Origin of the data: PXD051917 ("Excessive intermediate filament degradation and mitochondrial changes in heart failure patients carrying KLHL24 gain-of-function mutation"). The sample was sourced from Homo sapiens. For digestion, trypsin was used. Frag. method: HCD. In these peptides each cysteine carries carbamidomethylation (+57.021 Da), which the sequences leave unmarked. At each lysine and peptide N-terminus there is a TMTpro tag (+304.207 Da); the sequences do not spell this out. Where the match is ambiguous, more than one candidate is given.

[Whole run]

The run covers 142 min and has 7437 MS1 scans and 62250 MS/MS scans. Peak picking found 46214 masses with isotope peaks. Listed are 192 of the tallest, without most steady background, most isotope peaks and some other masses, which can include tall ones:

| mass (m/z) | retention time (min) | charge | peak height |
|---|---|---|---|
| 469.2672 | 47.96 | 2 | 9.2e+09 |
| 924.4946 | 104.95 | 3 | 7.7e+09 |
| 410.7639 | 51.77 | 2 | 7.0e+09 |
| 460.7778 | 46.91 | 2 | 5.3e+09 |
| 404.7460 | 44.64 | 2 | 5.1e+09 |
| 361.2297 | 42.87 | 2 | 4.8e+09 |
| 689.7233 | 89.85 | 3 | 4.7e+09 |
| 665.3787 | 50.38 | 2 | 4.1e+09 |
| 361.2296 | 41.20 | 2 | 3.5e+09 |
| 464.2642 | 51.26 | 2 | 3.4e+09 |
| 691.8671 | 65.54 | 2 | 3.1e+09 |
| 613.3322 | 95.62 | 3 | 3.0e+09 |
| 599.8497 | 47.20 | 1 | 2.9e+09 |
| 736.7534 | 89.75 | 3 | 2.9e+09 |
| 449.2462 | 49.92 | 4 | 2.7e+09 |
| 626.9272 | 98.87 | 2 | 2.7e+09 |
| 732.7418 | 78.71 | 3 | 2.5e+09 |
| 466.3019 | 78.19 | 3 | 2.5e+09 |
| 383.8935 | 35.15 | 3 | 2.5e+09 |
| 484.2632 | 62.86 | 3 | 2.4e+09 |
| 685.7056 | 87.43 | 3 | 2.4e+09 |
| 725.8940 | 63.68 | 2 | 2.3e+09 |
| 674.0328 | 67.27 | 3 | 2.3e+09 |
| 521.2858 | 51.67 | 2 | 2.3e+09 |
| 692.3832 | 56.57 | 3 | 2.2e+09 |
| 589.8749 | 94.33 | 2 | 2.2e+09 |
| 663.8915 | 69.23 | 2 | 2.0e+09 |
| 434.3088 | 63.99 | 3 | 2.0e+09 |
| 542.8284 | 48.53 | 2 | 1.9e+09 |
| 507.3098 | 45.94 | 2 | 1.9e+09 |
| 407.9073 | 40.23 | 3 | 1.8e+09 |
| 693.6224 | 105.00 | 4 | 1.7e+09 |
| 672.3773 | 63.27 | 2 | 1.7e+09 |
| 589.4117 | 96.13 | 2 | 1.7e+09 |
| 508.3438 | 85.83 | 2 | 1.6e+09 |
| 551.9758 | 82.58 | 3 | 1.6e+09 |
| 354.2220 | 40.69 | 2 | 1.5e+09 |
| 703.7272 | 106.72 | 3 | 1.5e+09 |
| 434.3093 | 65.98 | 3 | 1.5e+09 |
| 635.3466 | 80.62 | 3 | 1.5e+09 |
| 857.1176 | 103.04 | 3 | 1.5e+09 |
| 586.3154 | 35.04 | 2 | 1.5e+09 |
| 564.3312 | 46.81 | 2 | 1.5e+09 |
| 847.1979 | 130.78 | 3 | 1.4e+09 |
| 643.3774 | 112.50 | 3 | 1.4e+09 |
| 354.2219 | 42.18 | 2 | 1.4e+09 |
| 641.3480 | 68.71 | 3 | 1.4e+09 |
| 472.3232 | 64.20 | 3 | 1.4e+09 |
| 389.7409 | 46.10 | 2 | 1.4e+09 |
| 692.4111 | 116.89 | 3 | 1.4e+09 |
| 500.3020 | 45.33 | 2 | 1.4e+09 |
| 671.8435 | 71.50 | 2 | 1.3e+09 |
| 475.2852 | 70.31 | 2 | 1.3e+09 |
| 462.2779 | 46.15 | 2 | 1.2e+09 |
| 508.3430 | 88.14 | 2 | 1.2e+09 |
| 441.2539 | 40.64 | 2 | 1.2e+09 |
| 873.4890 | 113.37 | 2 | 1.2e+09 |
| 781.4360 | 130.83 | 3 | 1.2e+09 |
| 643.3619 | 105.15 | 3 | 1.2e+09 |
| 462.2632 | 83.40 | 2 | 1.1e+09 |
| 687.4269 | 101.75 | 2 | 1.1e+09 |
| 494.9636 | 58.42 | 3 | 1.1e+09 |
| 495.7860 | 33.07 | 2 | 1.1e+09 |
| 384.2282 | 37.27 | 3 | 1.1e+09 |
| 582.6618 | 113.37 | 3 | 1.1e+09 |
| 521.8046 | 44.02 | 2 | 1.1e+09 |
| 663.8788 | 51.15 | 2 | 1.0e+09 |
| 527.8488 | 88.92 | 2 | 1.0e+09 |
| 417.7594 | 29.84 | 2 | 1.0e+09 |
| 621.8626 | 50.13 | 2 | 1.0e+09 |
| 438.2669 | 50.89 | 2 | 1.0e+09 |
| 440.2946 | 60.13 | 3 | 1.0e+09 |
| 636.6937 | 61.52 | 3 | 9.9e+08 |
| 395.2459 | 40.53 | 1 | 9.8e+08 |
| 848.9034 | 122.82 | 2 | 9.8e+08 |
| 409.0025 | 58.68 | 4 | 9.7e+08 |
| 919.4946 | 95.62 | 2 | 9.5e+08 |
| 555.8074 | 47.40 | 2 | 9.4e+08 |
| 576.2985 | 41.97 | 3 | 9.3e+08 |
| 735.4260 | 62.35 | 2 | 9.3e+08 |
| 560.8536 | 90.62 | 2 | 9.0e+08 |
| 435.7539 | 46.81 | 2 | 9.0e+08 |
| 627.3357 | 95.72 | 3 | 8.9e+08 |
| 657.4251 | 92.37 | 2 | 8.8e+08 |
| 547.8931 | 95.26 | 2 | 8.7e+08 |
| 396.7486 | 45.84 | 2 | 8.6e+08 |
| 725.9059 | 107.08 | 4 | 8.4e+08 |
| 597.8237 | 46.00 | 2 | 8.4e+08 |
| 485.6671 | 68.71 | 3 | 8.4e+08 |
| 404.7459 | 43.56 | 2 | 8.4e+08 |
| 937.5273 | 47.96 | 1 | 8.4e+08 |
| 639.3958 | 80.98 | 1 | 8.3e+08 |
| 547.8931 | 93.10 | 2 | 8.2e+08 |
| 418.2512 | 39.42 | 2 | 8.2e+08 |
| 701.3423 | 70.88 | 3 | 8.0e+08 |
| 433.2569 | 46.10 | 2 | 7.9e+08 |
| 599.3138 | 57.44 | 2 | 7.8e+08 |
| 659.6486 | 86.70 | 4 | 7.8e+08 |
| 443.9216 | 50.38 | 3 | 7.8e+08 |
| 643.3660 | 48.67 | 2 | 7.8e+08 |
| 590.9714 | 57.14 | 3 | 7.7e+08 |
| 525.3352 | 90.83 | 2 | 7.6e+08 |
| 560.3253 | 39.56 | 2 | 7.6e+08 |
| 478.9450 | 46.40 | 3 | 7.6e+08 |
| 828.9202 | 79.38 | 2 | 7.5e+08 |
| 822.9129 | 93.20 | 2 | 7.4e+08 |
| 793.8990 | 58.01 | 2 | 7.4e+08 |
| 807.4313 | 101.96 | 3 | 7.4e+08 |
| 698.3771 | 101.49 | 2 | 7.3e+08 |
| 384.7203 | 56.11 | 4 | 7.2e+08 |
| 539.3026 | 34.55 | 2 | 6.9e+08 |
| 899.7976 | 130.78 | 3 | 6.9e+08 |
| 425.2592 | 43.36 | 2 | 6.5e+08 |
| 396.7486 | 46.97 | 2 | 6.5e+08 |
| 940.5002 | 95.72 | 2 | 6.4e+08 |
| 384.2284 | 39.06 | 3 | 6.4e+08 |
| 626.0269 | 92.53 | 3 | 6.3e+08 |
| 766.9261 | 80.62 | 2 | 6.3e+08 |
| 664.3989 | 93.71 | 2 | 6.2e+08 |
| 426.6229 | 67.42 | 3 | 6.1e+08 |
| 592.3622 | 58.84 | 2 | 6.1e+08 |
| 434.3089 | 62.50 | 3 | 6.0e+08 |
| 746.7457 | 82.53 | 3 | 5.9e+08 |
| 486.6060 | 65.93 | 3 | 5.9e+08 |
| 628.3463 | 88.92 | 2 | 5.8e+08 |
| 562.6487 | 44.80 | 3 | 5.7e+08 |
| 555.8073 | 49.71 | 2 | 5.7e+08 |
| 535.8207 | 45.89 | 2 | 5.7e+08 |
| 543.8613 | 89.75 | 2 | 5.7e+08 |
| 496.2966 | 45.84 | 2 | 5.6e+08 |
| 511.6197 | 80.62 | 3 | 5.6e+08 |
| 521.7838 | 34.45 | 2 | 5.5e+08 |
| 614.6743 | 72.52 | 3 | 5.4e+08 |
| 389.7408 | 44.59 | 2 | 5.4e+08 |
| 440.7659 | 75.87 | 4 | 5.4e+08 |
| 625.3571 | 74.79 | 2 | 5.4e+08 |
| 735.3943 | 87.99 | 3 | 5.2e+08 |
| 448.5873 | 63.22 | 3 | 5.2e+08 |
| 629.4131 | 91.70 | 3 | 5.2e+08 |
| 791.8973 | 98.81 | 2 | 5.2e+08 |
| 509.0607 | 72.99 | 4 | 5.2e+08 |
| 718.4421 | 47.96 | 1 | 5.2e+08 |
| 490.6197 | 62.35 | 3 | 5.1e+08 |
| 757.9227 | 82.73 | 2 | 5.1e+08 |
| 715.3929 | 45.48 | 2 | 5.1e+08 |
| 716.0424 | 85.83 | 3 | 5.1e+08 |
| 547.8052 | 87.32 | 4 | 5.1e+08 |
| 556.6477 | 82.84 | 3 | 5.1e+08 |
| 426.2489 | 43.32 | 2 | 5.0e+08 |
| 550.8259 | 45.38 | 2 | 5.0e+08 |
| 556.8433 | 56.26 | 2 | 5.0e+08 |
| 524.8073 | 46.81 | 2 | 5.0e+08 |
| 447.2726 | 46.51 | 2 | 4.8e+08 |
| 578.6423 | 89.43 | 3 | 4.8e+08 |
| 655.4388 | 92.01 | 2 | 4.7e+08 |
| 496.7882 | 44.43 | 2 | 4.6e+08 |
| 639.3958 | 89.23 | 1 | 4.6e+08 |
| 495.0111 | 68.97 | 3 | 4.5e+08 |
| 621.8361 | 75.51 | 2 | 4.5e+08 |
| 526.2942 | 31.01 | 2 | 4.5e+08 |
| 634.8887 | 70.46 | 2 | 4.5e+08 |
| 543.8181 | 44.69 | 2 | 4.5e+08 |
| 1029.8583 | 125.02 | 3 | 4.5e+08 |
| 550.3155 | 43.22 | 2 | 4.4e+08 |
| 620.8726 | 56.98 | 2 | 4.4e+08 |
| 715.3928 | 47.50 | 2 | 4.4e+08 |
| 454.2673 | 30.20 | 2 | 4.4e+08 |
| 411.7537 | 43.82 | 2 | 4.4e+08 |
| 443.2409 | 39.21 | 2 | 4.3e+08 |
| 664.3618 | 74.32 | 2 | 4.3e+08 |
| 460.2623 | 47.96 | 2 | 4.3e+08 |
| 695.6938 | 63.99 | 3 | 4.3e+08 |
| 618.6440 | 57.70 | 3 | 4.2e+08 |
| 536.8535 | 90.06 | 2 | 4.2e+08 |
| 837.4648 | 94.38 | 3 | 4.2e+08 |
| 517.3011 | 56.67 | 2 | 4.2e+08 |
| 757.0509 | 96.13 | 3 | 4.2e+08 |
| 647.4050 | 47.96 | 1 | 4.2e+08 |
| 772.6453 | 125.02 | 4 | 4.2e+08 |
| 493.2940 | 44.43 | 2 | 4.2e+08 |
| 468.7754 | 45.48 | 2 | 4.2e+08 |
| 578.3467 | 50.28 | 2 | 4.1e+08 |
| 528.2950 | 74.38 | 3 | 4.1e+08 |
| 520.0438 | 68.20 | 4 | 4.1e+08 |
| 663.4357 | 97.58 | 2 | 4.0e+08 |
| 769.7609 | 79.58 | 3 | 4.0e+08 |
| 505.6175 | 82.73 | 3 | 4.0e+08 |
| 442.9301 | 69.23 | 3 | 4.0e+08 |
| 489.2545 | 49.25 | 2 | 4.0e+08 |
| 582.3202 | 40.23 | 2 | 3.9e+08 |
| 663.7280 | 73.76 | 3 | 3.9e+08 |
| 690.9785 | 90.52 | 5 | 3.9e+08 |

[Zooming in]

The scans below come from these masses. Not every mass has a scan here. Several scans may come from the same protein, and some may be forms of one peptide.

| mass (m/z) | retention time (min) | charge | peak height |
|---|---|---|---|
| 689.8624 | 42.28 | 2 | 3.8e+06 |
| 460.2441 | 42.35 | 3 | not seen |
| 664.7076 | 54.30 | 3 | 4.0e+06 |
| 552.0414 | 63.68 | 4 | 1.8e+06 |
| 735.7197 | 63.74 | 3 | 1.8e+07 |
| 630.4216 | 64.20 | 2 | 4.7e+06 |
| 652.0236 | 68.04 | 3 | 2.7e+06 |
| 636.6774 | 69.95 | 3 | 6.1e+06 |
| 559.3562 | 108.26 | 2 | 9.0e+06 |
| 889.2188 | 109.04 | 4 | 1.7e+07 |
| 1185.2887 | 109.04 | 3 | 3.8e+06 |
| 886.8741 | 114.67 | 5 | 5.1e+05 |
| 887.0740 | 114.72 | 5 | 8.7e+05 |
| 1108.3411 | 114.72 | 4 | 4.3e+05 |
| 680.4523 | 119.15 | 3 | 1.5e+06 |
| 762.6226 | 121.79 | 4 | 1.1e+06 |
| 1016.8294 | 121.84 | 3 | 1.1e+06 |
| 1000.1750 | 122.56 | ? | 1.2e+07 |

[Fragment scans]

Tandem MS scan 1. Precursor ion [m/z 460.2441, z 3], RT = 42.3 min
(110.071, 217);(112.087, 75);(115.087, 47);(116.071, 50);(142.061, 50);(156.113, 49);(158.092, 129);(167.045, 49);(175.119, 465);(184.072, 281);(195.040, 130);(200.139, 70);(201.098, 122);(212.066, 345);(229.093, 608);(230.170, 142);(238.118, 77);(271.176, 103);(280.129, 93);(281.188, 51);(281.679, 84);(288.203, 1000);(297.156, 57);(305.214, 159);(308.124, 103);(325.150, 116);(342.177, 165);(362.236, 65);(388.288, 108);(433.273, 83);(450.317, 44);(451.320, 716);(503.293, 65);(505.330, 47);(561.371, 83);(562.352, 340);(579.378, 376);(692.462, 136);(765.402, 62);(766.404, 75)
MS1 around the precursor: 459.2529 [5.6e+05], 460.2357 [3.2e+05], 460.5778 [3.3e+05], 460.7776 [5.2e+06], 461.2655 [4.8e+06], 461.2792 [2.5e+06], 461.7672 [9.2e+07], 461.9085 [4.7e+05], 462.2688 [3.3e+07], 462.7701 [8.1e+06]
Candidate sequences:
  GANQCVQAAR - favoured
Protein: Ribokinase (RBKS, Q9H477), if the peptide is right
Peak assignments: 112.09 = immonium R-NH3, 158.09 = y1-NH3, 175.12 = y1, 305.21 = intact tag, 362.24 = b1, 433.27 = b2

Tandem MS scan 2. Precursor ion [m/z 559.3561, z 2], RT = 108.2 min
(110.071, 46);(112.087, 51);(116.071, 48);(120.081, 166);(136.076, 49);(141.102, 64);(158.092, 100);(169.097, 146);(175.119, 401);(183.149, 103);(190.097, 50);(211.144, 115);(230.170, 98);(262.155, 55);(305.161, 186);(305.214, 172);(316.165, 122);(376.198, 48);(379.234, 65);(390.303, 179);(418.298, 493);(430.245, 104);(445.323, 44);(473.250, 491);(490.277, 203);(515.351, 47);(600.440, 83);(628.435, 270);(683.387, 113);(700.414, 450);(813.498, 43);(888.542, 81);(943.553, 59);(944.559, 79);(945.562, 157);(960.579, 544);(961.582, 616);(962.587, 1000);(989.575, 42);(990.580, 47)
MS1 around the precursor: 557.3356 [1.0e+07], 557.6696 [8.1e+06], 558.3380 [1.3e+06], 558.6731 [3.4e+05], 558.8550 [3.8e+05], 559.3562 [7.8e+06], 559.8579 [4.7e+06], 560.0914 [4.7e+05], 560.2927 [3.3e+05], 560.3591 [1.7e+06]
Candidate sequences:
  LPLPAFR - probable
Protein: Rab-like protein 6 (RABL6, Q3YEC7)
Peak assignments: 112.09 = immonium R-NH3, 120.08 = immonium F, 141.10 = internal-PA-CO, 158.09 = y1-NH3, 169.10 = internal-PA, 175.12 = y1, 183.15 = internal-PL-CO, 211.14 = internal-PL, 305.16 = y2-NH3, 305.21 = intact tag, 316.17 = internal-PAF, 376.20 = y3-NH3, 379.23 = internal-PLPA, 390.30 = a1, 418.30 = b1, 473.25 = y4-NH3, 490.28 = y4, 515.35 = b2, 600.44 = a3, 628.44 = b3, 683.39 = y6-NH3, 700.41 = y6

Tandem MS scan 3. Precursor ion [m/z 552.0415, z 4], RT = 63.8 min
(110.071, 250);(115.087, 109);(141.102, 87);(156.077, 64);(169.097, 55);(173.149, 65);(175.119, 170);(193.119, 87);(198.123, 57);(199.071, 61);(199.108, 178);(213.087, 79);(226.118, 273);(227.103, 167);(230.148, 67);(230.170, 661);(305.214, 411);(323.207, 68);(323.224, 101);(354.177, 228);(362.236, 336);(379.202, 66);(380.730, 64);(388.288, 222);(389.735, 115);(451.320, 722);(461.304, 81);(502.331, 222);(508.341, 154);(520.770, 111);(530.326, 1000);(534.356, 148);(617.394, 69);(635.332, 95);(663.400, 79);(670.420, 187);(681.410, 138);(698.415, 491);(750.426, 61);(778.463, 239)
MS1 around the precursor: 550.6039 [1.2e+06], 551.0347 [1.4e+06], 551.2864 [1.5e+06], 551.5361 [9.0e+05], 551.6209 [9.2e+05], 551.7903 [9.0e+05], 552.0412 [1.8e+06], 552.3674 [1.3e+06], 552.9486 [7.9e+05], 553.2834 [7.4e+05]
Candidate sequences:
  GPAPAPQQCSEPETK - probable
Protein: Rab-like protein 6 (RABL6, Q3YEC7)
Peak assignments: 141.10 = internal-PA-CO, 169.10 = internal-PA, 198.12 = internal-PQ-CO, 199.11 = internal-EP-CO, 226.12 = internal-PQ, 227.10 = internal-EP, 305.21 = intact tag, 354.18 = internal-PQQ, 362.24 = b1, 380.73 = y4-H2O 2+, 389.74 = y4 2+, 451.32 = y1, 502.33 = a3, 530.33 = b3, 534.36 = y2-H2O, 663.40 = y3-H2O, 670.42 = a5, 681.41 = y3, 698.42 = b5, 778.46 = y4

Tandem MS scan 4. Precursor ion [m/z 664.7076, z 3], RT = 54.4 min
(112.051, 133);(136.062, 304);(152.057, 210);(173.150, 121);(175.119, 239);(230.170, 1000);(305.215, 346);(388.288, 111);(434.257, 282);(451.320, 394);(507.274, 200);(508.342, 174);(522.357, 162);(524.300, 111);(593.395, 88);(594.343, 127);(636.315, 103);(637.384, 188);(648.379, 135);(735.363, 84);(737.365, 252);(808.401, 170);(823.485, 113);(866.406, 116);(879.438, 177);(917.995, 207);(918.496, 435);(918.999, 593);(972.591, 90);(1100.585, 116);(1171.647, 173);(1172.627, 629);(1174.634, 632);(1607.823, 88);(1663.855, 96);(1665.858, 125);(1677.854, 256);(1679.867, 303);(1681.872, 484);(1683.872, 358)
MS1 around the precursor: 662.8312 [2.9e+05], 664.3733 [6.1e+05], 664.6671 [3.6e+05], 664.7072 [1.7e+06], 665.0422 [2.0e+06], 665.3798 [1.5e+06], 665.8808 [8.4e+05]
Candidate sequences:
  ESSEEGKEGK - probable
Protein: Rab-like protein 6 (RABL6, Q3YEC7)
Peak assignments: 305.22 = intact tag, 434.26 = b1, 451.32 = y1, 508.34 = y2, 637.38 = y3, 737.37 = b4, 866.41 = b5

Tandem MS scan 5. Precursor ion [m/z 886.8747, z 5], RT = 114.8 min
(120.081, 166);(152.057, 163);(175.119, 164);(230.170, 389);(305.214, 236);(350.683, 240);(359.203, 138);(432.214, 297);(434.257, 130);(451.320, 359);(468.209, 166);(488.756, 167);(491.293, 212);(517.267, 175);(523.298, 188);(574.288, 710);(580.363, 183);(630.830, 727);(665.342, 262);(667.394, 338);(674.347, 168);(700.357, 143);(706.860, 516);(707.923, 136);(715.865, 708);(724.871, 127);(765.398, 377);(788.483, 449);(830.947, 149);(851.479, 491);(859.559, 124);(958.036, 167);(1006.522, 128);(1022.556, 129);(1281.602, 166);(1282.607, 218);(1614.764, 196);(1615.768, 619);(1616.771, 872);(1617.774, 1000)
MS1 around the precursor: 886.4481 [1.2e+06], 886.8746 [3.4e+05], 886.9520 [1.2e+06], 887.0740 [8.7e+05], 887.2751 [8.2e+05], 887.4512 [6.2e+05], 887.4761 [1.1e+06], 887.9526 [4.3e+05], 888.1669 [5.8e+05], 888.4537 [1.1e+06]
Candidate sequences:
  EHEYLGNLSTVLPTEGTLQENVSEASKEVSEK - secure
Protein: Reticulon-4 (RTN4, Q9NQC3)
Peak assignments: 305.21 = intact tag, 350.68 = b3 2+, 432.21 = b4 2+, 434.26 = b1, 451.32 = y1, 488.76 = b5 2+, 517.27 = b6 2+, 574.29 = b7 2+, 580.36 = y2, 630.83 = b8 2+, 665.34 = b9-H2O 2+, 667.39 = y3, 674.35 = b9 2+, 700.36 = b3, 707.92 = y7 2+, 715.87 = b10-H2O 2+, 724.87 = b10 2+, 765.40 = b11-H2O 2+, 830.95 = b12 2+, 851.48 = y10 2+, 958.04 = y12 2+, 1022.56 = y13 2+

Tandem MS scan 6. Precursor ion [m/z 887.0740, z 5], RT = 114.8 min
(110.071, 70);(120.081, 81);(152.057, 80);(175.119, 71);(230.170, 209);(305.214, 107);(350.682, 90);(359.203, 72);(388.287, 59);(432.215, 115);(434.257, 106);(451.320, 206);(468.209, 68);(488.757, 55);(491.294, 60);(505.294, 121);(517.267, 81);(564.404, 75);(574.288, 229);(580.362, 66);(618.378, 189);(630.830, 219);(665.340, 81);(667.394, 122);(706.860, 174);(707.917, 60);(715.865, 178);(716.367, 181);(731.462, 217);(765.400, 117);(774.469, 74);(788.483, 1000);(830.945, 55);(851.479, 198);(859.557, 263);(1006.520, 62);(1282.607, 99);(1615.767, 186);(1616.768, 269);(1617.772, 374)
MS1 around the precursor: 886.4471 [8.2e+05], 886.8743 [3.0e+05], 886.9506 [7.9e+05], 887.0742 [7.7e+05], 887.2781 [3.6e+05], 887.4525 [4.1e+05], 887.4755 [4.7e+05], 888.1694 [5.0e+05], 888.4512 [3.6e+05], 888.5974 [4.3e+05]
Candidate sequences:
  EHEYLGNLSTVLPTEGTLQENVSEASKEVSEK at M+1 - probable
Protein: Reticulon-4 (RTN4, Q9NQC3)
Peak assignments: 110.07 = immonium H, 305.21 = intact tag, 350.68 = b3 2+, 432.22 = b4 2+, 434.26 = b1, 451.32 = y1, 488.76 = b5 2+, 517.27 = b6 2+, 574.29 = b7 2+, 580.36 = y2, 630.83 = b8 2+, 665.34 = b9-H2O 2+, 667.39 = y3, 707.92 = y7 2+, 715.87 = b10-H2O 2+, 716.37 = b10-H2O 2+ isotope, 765.40 = b11-H2O 2+, 830.95 = b12 2+, 851.48 = y10 2+

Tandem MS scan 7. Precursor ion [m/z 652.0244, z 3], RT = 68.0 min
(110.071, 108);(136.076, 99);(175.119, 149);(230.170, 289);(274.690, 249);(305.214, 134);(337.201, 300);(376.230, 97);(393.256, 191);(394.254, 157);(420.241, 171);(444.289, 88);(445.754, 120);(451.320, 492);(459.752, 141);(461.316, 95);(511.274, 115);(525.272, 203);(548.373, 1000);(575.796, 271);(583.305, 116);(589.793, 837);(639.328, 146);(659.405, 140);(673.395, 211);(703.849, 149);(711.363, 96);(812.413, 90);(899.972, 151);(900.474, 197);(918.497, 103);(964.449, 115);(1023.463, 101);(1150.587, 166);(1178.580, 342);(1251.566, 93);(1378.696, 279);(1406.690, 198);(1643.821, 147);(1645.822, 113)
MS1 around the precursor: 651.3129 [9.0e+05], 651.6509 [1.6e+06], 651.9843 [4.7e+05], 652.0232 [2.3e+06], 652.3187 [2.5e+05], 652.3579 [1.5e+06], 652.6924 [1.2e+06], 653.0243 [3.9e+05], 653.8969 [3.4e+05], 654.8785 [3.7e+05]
Candidate sequences:
  RPDSSAMEVEPK - secure
Protein: PR domain-containing protein 11 (PRDM11, Q9NQV5)
Peak assignments: 274.69 = y2 2+, 305.21 = intact tag, 337.20 = b3 2+, 451.32 = y1, 459.75 = b6 2+, 461.32 = b1, 525.27 = b7 2+, 548.37 = y2, 589.79 = b8 2+, 639.33 = b9 2+, 659.41 = y3-H2O, 673.40 = b3, 703.85 = b10 2+, 918.50 = b6, 1150.59 = a8, 1178.58 = b8, 1378.70 = y10-H2O, 1406.69 = b10

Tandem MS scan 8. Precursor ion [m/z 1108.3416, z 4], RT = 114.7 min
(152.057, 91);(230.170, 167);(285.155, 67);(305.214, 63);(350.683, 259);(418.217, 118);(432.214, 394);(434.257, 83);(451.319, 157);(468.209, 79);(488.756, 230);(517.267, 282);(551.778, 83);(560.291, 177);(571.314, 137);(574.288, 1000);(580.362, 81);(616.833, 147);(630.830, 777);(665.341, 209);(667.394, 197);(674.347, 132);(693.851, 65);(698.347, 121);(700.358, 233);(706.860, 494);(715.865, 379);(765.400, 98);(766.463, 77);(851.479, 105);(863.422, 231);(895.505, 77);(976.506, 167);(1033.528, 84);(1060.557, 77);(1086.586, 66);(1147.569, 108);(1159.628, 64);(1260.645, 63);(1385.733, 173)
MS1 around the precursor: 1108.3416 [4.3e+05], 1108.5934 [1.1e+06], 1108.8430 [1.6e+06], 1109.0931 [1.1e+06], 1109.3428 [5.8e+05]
Same neutral mass as scan 5, at another charge and at about the same time. Shared peaks include that scan's b6 2+, b7 2+, b8 2+, b9 2+, y1, y2, y3 and y10 2+.
Candidate sequences:
  EHEYLGNLSTVLPTEGTLQENVSEASKEVSEK - secure
Protein: Reticulon-4 (RTN4, Q9NQC3)
Peak assignments: 285.16 = internal-LGN, 305.21 = intact tag, 350.68 = b3 2+, 432.21 = b4 2+, 434.26 = b1, 451.32 = y1, 488.76 = b5 2+, 517.27 = b6 2+, 571.31 = b2, 574.29 = b7 2+, 580.36 = y2, 630.83 = b8 2+, 665.34 = b9-H2O 2+, 667.39 = y3, 674.35 = b9 2+, 700.36 = b3, 715.87 = b10-H2O 2+, 765.40 = b11-H2O 2+, 766.46 = y4, 851.48 = y10 2+, 863.42 = b4, 895.51 = y5, 976.51 = b5, 1033.53 = b6, 1086.59 = y14 2+, 1147.57 = b7, 1260.65 = b8, 1385.73 = y20 2+

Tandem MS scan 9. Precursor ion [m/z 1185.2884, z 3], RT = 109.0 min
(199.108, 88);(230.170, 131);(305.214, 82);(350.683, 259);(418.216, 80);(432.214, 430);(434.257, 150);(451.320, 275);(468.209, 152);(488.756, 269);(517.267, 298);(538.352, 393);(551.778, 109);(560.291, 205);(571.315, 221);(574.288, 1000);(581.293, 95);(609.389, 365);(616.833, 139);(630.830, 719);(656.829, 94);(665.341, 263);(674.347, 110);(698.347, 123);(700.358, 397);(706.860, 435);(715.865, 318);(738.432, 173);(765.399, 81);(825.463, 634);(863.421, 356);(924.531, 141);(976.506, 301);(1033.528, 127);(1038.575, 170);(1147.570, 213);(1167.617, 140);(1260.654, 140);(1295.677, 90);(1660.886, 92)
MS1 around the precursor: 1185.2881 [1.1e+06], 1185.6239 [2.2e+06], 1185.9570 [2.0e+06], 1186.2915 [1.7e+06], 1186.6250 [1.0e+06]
Against scan 5, this peptide measures about 876.49 Da lighter. Recurring here: scan 5's b3 2+, b4 2+, b5 2+, b6 2+, b7 2+, b8 2+, b9 2+ and y1.
Candidate sequences:
  EHEYLGNLSTVLPTEGTLQENVSEASK - secure
Protein: Reticulon-4 (RTN4, Q9NQC3)
Peak assignments: 199.11 = internal-PT, 305.21 = intact tag, 350.68 = b3 2+, 432.21 = b4 2+, 434.26 = b1, 451.32 = y1, 488.76 = b5 2+, 517.27 = b6 2+, 538.35 = y2, 571.32 = b2, 574.29 = b7 2+, 609.39 = y3, 630.83 = b8 2+, 665.34 = b9-H2O 2+, 674.35 = b9 2+, 700.36 = b3, 715.87 = b10-H2O 2+, 738.43 = y4, 765.40 = b11-H2O 2+, 825.46 = y5, 863.42 = b4, 924.53 = y6, 976.51 = b5, 1033.53 = b6, 1038.58 = y7, 1147.57 = b7, 1167.62 = y8, 1260.65 = b8, 1295.68 = y9, 1660.89 = b12

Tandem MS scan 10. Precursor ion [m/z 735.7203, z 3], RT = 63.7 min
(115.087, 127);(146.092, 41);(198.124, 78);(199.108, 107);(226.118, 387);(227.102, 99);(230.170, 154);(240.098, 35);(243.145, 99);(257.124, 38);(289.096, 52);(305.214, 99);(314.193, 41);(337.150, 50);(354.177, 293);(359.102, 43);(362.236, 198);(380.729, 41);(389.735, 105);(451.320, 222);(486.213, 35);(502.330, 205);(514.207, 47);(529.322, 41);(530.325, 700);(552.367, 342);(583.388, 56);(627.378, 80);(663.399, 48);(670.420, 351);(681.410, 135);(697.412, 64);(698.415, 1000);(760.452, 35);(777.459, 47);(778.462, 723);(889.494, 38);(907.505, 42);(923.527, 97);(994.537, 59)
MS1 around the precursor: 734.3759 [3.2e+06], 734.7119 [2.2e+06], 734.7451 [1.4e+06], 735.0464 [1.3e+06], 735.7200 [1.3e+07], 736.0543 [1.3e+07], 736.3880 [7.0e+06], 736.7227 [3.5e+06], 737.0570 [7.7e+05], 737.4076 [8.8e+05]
Same neutral mass as scan 3, at another charge and at about the same time. Recurring here: scan 3's b1, b3, b5, y1, y3, y4 and y4 2+.
Candidate sequences:
  GPAPAPQQCSEPETK - secure
Protein: Rab-like protein 6 (RABL6, Q3YEC7)
Peak assignments: 198.12 = internal-PQ-CO, 199.11 = internal-EP-CO, 226.12 = internal-PQ, 227.10 = internal-EP, 257.12 = internal-QQ, 289.10 = internal-QC, 305.21 = intact tag, 354.18 = internal-PQQ, 362.24 = b1, 380.73 = y4-H2O 2+, 389.74 = y4 2+, 451.32 = y1, 502.33 = a3, 514.21 = internal-PQQC, 530.33 = b3, 552.37 = y2, 627.38 = b4, 663.40 = y3-H2O, 670.42 = a5, 681.41 = y3, 698.42 = b5, 760.45 = y4-H2O, 777.46 = b6-H2O, 778.46 = y4, 889.49 = y5-H2O, 907.51 = y5, 923.53 = b7, 994.54 = y6

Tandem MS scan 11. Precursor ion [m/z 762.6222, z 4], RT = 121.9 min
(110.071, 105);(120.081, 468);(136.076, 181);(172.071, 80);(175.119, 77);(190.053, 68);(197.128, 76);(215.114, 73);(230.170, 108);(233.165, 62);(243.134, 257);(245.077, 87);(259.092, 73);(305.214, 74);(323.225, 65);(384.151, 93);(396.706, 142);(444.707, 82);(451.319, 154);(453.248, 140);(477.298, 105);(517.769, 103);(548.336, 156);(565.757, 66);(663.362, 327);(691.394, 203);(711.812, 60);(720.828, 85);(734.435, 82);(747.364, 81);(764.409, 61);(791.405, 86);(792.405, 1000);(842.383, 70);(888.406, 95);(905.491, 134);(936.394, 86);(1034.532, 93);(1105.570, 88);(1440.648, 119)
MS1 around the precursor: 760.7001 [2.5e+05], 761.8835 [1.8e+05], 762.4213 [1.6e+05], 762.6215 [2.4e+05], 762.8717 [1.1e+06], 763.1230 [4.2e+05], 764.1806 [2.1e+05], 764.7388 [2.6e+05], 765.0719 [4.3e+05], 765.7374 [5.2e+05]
Candidate sequences:
  TAADELEAFLGGGAPGGRHPGGGDYEEL - probable
Protein: Rab-like protein 6 (RABL6, Q3YEC7)
Peak assignments: 110.07 = immonium H, 120.08 = immonium F, 136.08 = immonium Y, 172.07 = internal-GGG, 243.13 = y2-H2O, 245.08 = internal-DE, 259.09 = internal-EE, 305.21 = intact tag, 384.15 = internal-PGGGD, 477.30 = b2, 548.34 = b3, 663.36 = b4, 720.83 = y14 2+, 764.41 = a5, 792.41 = b5, 905.49 = b6, 936.39 = y9, 1034.53 = b7, 1105.57 = b8, 1440.65 = y14

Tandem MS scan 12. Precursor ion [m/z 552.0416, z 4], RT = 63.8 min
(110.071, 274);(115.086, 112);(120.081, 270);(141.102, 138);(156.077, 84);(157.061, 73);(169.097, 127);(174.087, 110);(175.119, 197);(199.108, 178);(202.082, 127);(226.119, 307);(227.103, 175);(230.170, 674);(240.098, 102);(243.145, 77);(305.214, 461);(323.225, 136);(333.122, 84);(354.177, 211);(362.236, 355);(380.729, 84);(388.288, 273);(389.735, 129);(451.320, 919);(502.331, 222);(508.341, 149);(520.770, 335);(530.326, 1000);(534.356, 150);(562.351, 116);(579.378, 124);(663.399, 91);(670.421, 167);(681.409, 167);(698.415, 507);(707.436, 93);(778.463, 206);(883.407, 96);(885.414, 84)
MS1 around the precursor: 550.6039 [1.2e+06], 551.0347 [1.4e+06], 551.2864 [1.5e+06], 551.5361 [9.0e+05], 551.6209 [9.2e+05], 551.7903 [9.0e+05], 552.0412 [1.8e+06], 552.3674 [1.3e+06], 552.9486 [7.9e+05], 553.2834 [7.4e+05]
The same precursor as scan 3 and at about the same time. The peaks in common include that scan's b1, b3, b5, y1, y3, y4 and y4 2+.
Candidate sequences:
  GPAPAPQQCSEPETK - probable
Protein: Rab-like protein 6 (RABL6, Q3YEC7)
Peak assignments: 141.10 = internal-PA-CO, 169.10 = internal-PA, 199.11 = internal-EP-CO, 226.12 = internal-PQ, 227.10 = internal-EP, 305.21 = intact tag, 354.18 = internal-PQQ, 362.24 = b1, 380.73 = y4-H2O 2+, 389.74 = y4 2+, 451.32 = y1, 502.33 = a3, 530.33 = b3, 534.36 = y2-H2O, 663.40 = y3-H2O, 670.42 = a5, 681.41 = y3, 698.42 = b5, 778.46 = y4

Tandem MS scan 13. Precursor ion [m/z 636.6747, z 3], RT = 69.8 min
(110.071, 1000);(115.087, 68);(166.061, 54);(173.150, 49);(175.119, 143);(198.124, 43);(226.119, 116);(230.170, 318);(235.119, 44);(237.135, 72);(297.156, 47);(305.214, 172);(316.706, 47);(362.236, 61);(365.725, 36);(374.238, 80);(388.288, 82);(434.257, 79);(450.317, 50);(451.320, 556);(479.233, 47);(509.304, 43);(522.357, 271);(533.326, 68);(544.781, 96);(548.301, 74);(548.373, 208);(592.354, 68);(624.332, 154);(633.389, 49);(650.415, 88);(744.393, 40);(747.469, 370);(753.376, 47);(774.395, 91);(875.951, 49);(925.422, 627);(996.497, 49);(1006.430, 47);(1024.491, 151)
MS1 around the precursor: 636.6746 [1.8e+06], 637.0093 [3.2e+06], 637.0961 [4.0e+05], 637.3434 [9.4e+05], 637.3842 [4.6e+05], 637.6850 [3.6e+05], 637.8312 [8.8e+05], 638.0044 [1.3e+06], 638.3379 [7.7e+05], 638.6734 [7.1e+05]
Candidate sequences:
  GFDEGDVHPQAK - secure
Protein: PR domain-containing protein 11 (PRDM11, Q9NQV5)
Peak assignments: 110.07 = immonium H, 198.12 = internal-PQ-CO, 226.12 = internal-PQ, 235.12 = internal-HP, 237.14 = internal-VH, 297.16 = internal-PQA, 305.21 = intact tag, 362.24 = b1, 365.73 = y4-NH3 2+, 374.24 = y4 2+, 434.26 = y5-NH3 2+, 451.32 = y1, 509.30 = b2, 522.36 = y2, 624.33 = b3, 633.39 = y3-NH3, 650.42 = y3, 747.47 = y4, 753.38 = b4, 925.42 = b6, 996.50 = a7, 1024.49 = b7

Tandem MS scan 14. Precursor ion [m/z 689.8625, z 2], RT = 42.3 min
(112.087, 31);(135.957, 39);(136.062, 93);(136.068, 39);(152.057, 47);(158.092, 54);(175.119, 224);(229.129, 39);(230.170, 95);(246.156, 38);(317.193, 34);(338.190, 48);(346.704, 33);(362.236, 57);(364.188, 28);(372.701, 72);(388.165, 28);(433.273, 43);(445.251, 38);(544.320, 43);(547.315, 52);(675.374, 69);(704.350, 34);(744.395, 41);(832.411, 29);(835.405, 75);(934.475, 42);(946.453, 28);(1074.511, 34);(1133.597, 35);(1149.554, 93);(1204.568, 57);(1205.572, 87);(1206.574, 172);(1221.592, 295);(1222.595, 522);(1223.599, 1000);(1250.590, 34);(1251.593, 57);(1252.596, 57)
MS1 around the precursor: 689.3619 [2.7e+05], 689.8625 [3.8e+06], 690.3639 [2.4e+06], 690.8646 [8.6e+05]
Candidate sequences:
  GANQCVQAAR - secure
Protein: Ribokinase (RBKS, Q9H477)
Peak assignments: 112.09 = immonium R-NH3, 158.09 = y1-NH3, 175.12 = y1, 229.13 = y2-NH3, 246.16 = y2, 317.19 = y3, 362.24 = b1, 388.17 = internal-QCV, 433.27 = b2, 445.25 = y4, 544.32 = y5, 547.32 = b3, 675.37 = b4, 704.35 = y6, 832.41 = y7, 835.41 = b5, 934.48 = b6, 946.45 = y8

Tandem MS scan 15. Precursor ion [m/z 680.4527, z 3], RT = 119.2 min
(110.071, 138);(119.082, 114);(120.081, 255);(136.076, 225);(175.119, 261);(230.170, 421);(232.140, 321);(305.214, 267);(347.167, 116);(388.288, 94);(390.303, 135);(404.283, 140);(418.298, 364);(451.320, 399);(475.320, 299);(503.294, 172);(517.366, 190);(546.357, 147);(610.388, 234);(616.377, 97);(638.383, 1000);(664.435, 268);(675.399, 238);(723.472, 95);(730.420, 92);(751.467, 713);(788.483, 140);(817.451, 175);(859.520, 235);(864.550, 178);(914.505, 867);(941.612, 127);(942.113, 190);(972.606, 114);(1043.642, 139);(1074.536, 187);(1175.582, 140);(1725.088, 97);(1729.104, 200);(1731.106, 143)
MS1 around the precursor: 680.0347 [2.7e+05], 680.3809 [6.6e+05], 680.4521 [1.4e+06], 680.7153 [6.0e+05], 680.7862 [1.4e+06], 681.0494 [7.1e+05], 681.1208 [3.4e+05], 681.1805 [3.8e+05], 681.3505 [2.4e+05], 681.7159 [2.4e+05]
Candidate sequences:
  LQELALALKK - secure
Protein: Transmembrane protein 120A (TMEM120A, Q9BXJ8)
Peak assignments: 305.21 = intact tag, 390.30 = a1, 418.30 = b1, 451.32 = y1, 546.36 = b2, 675.40 = b3, 788.48 = b4, 859.52 = b5, 972.61 = b6, 1043.64 = b7
Probable co-eluting peptide: LGYILTCPSNLGTGLR, charge 3, m/z 680.38; its peaks: 175.12 = y1, 475.32 = b2, 503.29 = y5, 616.38 = y6, 638.38 = b3, 730.42 = y7, 751.47 = b4, 817.45 = y8, 864.55 = b5, 914.51 = y9, 1074.54 = y10, 1175.58 = y11

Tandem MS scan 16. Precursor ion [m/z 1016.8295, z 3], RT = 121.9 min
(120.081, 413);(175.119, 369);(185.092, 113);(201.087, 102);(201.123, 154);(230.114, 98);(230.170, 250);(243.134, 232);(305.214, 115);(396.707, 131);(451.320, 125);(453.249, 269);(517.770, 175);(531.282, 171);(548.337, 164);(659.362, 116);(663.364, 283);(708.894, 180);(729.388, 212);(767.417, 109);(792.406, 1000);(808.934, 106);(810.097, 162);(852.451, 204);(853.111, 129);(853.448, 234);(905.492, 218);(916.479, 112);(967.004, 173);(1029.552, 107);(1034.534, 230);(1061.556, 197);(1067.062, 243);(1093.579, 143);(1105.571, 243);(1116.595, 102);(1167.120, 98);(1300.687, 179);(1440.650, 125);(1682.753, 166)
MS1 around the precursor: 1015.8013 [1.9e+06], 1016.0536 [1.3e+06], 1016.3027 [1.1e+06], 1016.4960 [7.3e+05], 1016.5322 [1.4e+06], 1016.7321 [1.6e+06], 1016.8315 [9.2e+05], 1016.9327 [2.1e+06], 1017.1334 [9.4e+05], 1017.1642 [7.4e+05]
Candidate sequences:
  TAADELEAFLGGGAPGGRHPGGGDYEEL at M+1 - probable
Protein: Rab-like protein 6 (RABL6, Q3YEC7)
Peak assignments: 120.08 = immonium F, 243.13 = y2-H2O, 305.21 = intact tag, 548.34 = b3, 663.36 = b4, 792.41 = b5, 905.49 = b6, 1034.53 = b7, 1105.57 = b8, 1440.65 = y14, 1682.75 = y18

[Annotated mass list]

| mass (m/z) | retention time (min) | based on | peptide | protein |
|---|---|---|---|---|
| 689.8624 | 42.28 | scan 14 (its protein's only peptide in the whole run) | GANQCVQAAR | RBKS (rests on one peptide) |
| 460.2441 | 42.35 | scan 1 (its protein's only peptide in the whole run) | GANQCVQAAR (uncertain) | RBKS, if the peptide is right (rests on one peptide) |
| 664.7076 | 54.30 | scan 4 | ESSEEGKEGK | RABL6 |
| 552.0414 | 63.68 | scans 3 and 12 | GPAPAPQQCSEPETK | RABL6 |
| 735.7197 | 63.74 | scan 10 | GPAPAPQQCSEPETK | RABL6 |
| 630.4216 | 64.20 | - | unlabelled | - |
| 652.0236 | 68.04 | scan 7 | RPDSSAMEVEPK | PRDM11 |
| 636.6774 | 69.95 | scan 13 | GFDEGDVHPQAK | PRDM11 |
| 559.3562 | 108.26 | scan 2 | LPLPAFR | RABL6 |
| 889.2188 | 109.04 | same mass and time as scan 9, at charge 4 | EHEYLGNLSTVLPTEGTLQENVSEASK | RTN4 |
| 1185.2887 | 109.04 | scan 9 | EHEYLGNLSTVLPTEGTLQENVSEASK | RTN4 |
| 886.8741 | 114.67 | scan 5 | EHEYLGNLSTVLPTEGTLQENVSEASKEVSEK | RTN4 |
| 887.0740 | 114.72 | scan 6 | EHEYLGNLSTVLPTEGTLQENVSEASKEVSEK at M+1 | RTN4 |
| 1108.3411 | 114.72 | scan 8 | EHEYLGNLSTVLPTEGTLQENVSEASKEVSEK | RTN4 |
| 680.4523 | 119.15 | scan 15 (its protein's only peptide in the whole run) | LQELALALKK | TMEM120A (rests on one peptide) |
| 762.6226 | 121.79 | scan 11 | TAADELEAFLGGGAPGGRHPGGGDYEEL | RABL6 |
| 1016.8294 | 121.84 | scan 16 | TAADELEAFLGGGAPGGRHPGGGDYEEL at M+1 | RABL6 |
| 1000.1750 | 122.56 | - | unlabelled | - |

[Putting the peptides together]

- Scans 2, 3, 4, 10, 11, 12 and 16: 4 peptides of Rab-like protein 6 (RABL6, Q3YEC7). These scans cover residues 483-497, 614-620, 639-648 and 702-729 of its 729 residues.
- Scans 5, 6, 8 and 9: 2 peptides of Reticulon-4 (RTN4, Q9NQC3). These scans cover residues 248-279 of its 1192 residues.
- Scans 7 and 13: 2 peptides of PR domain-containing protein 11 (PRDM11, Q9NQV5). These scans cover residues 77-88 and 320-331 of its 511 residues.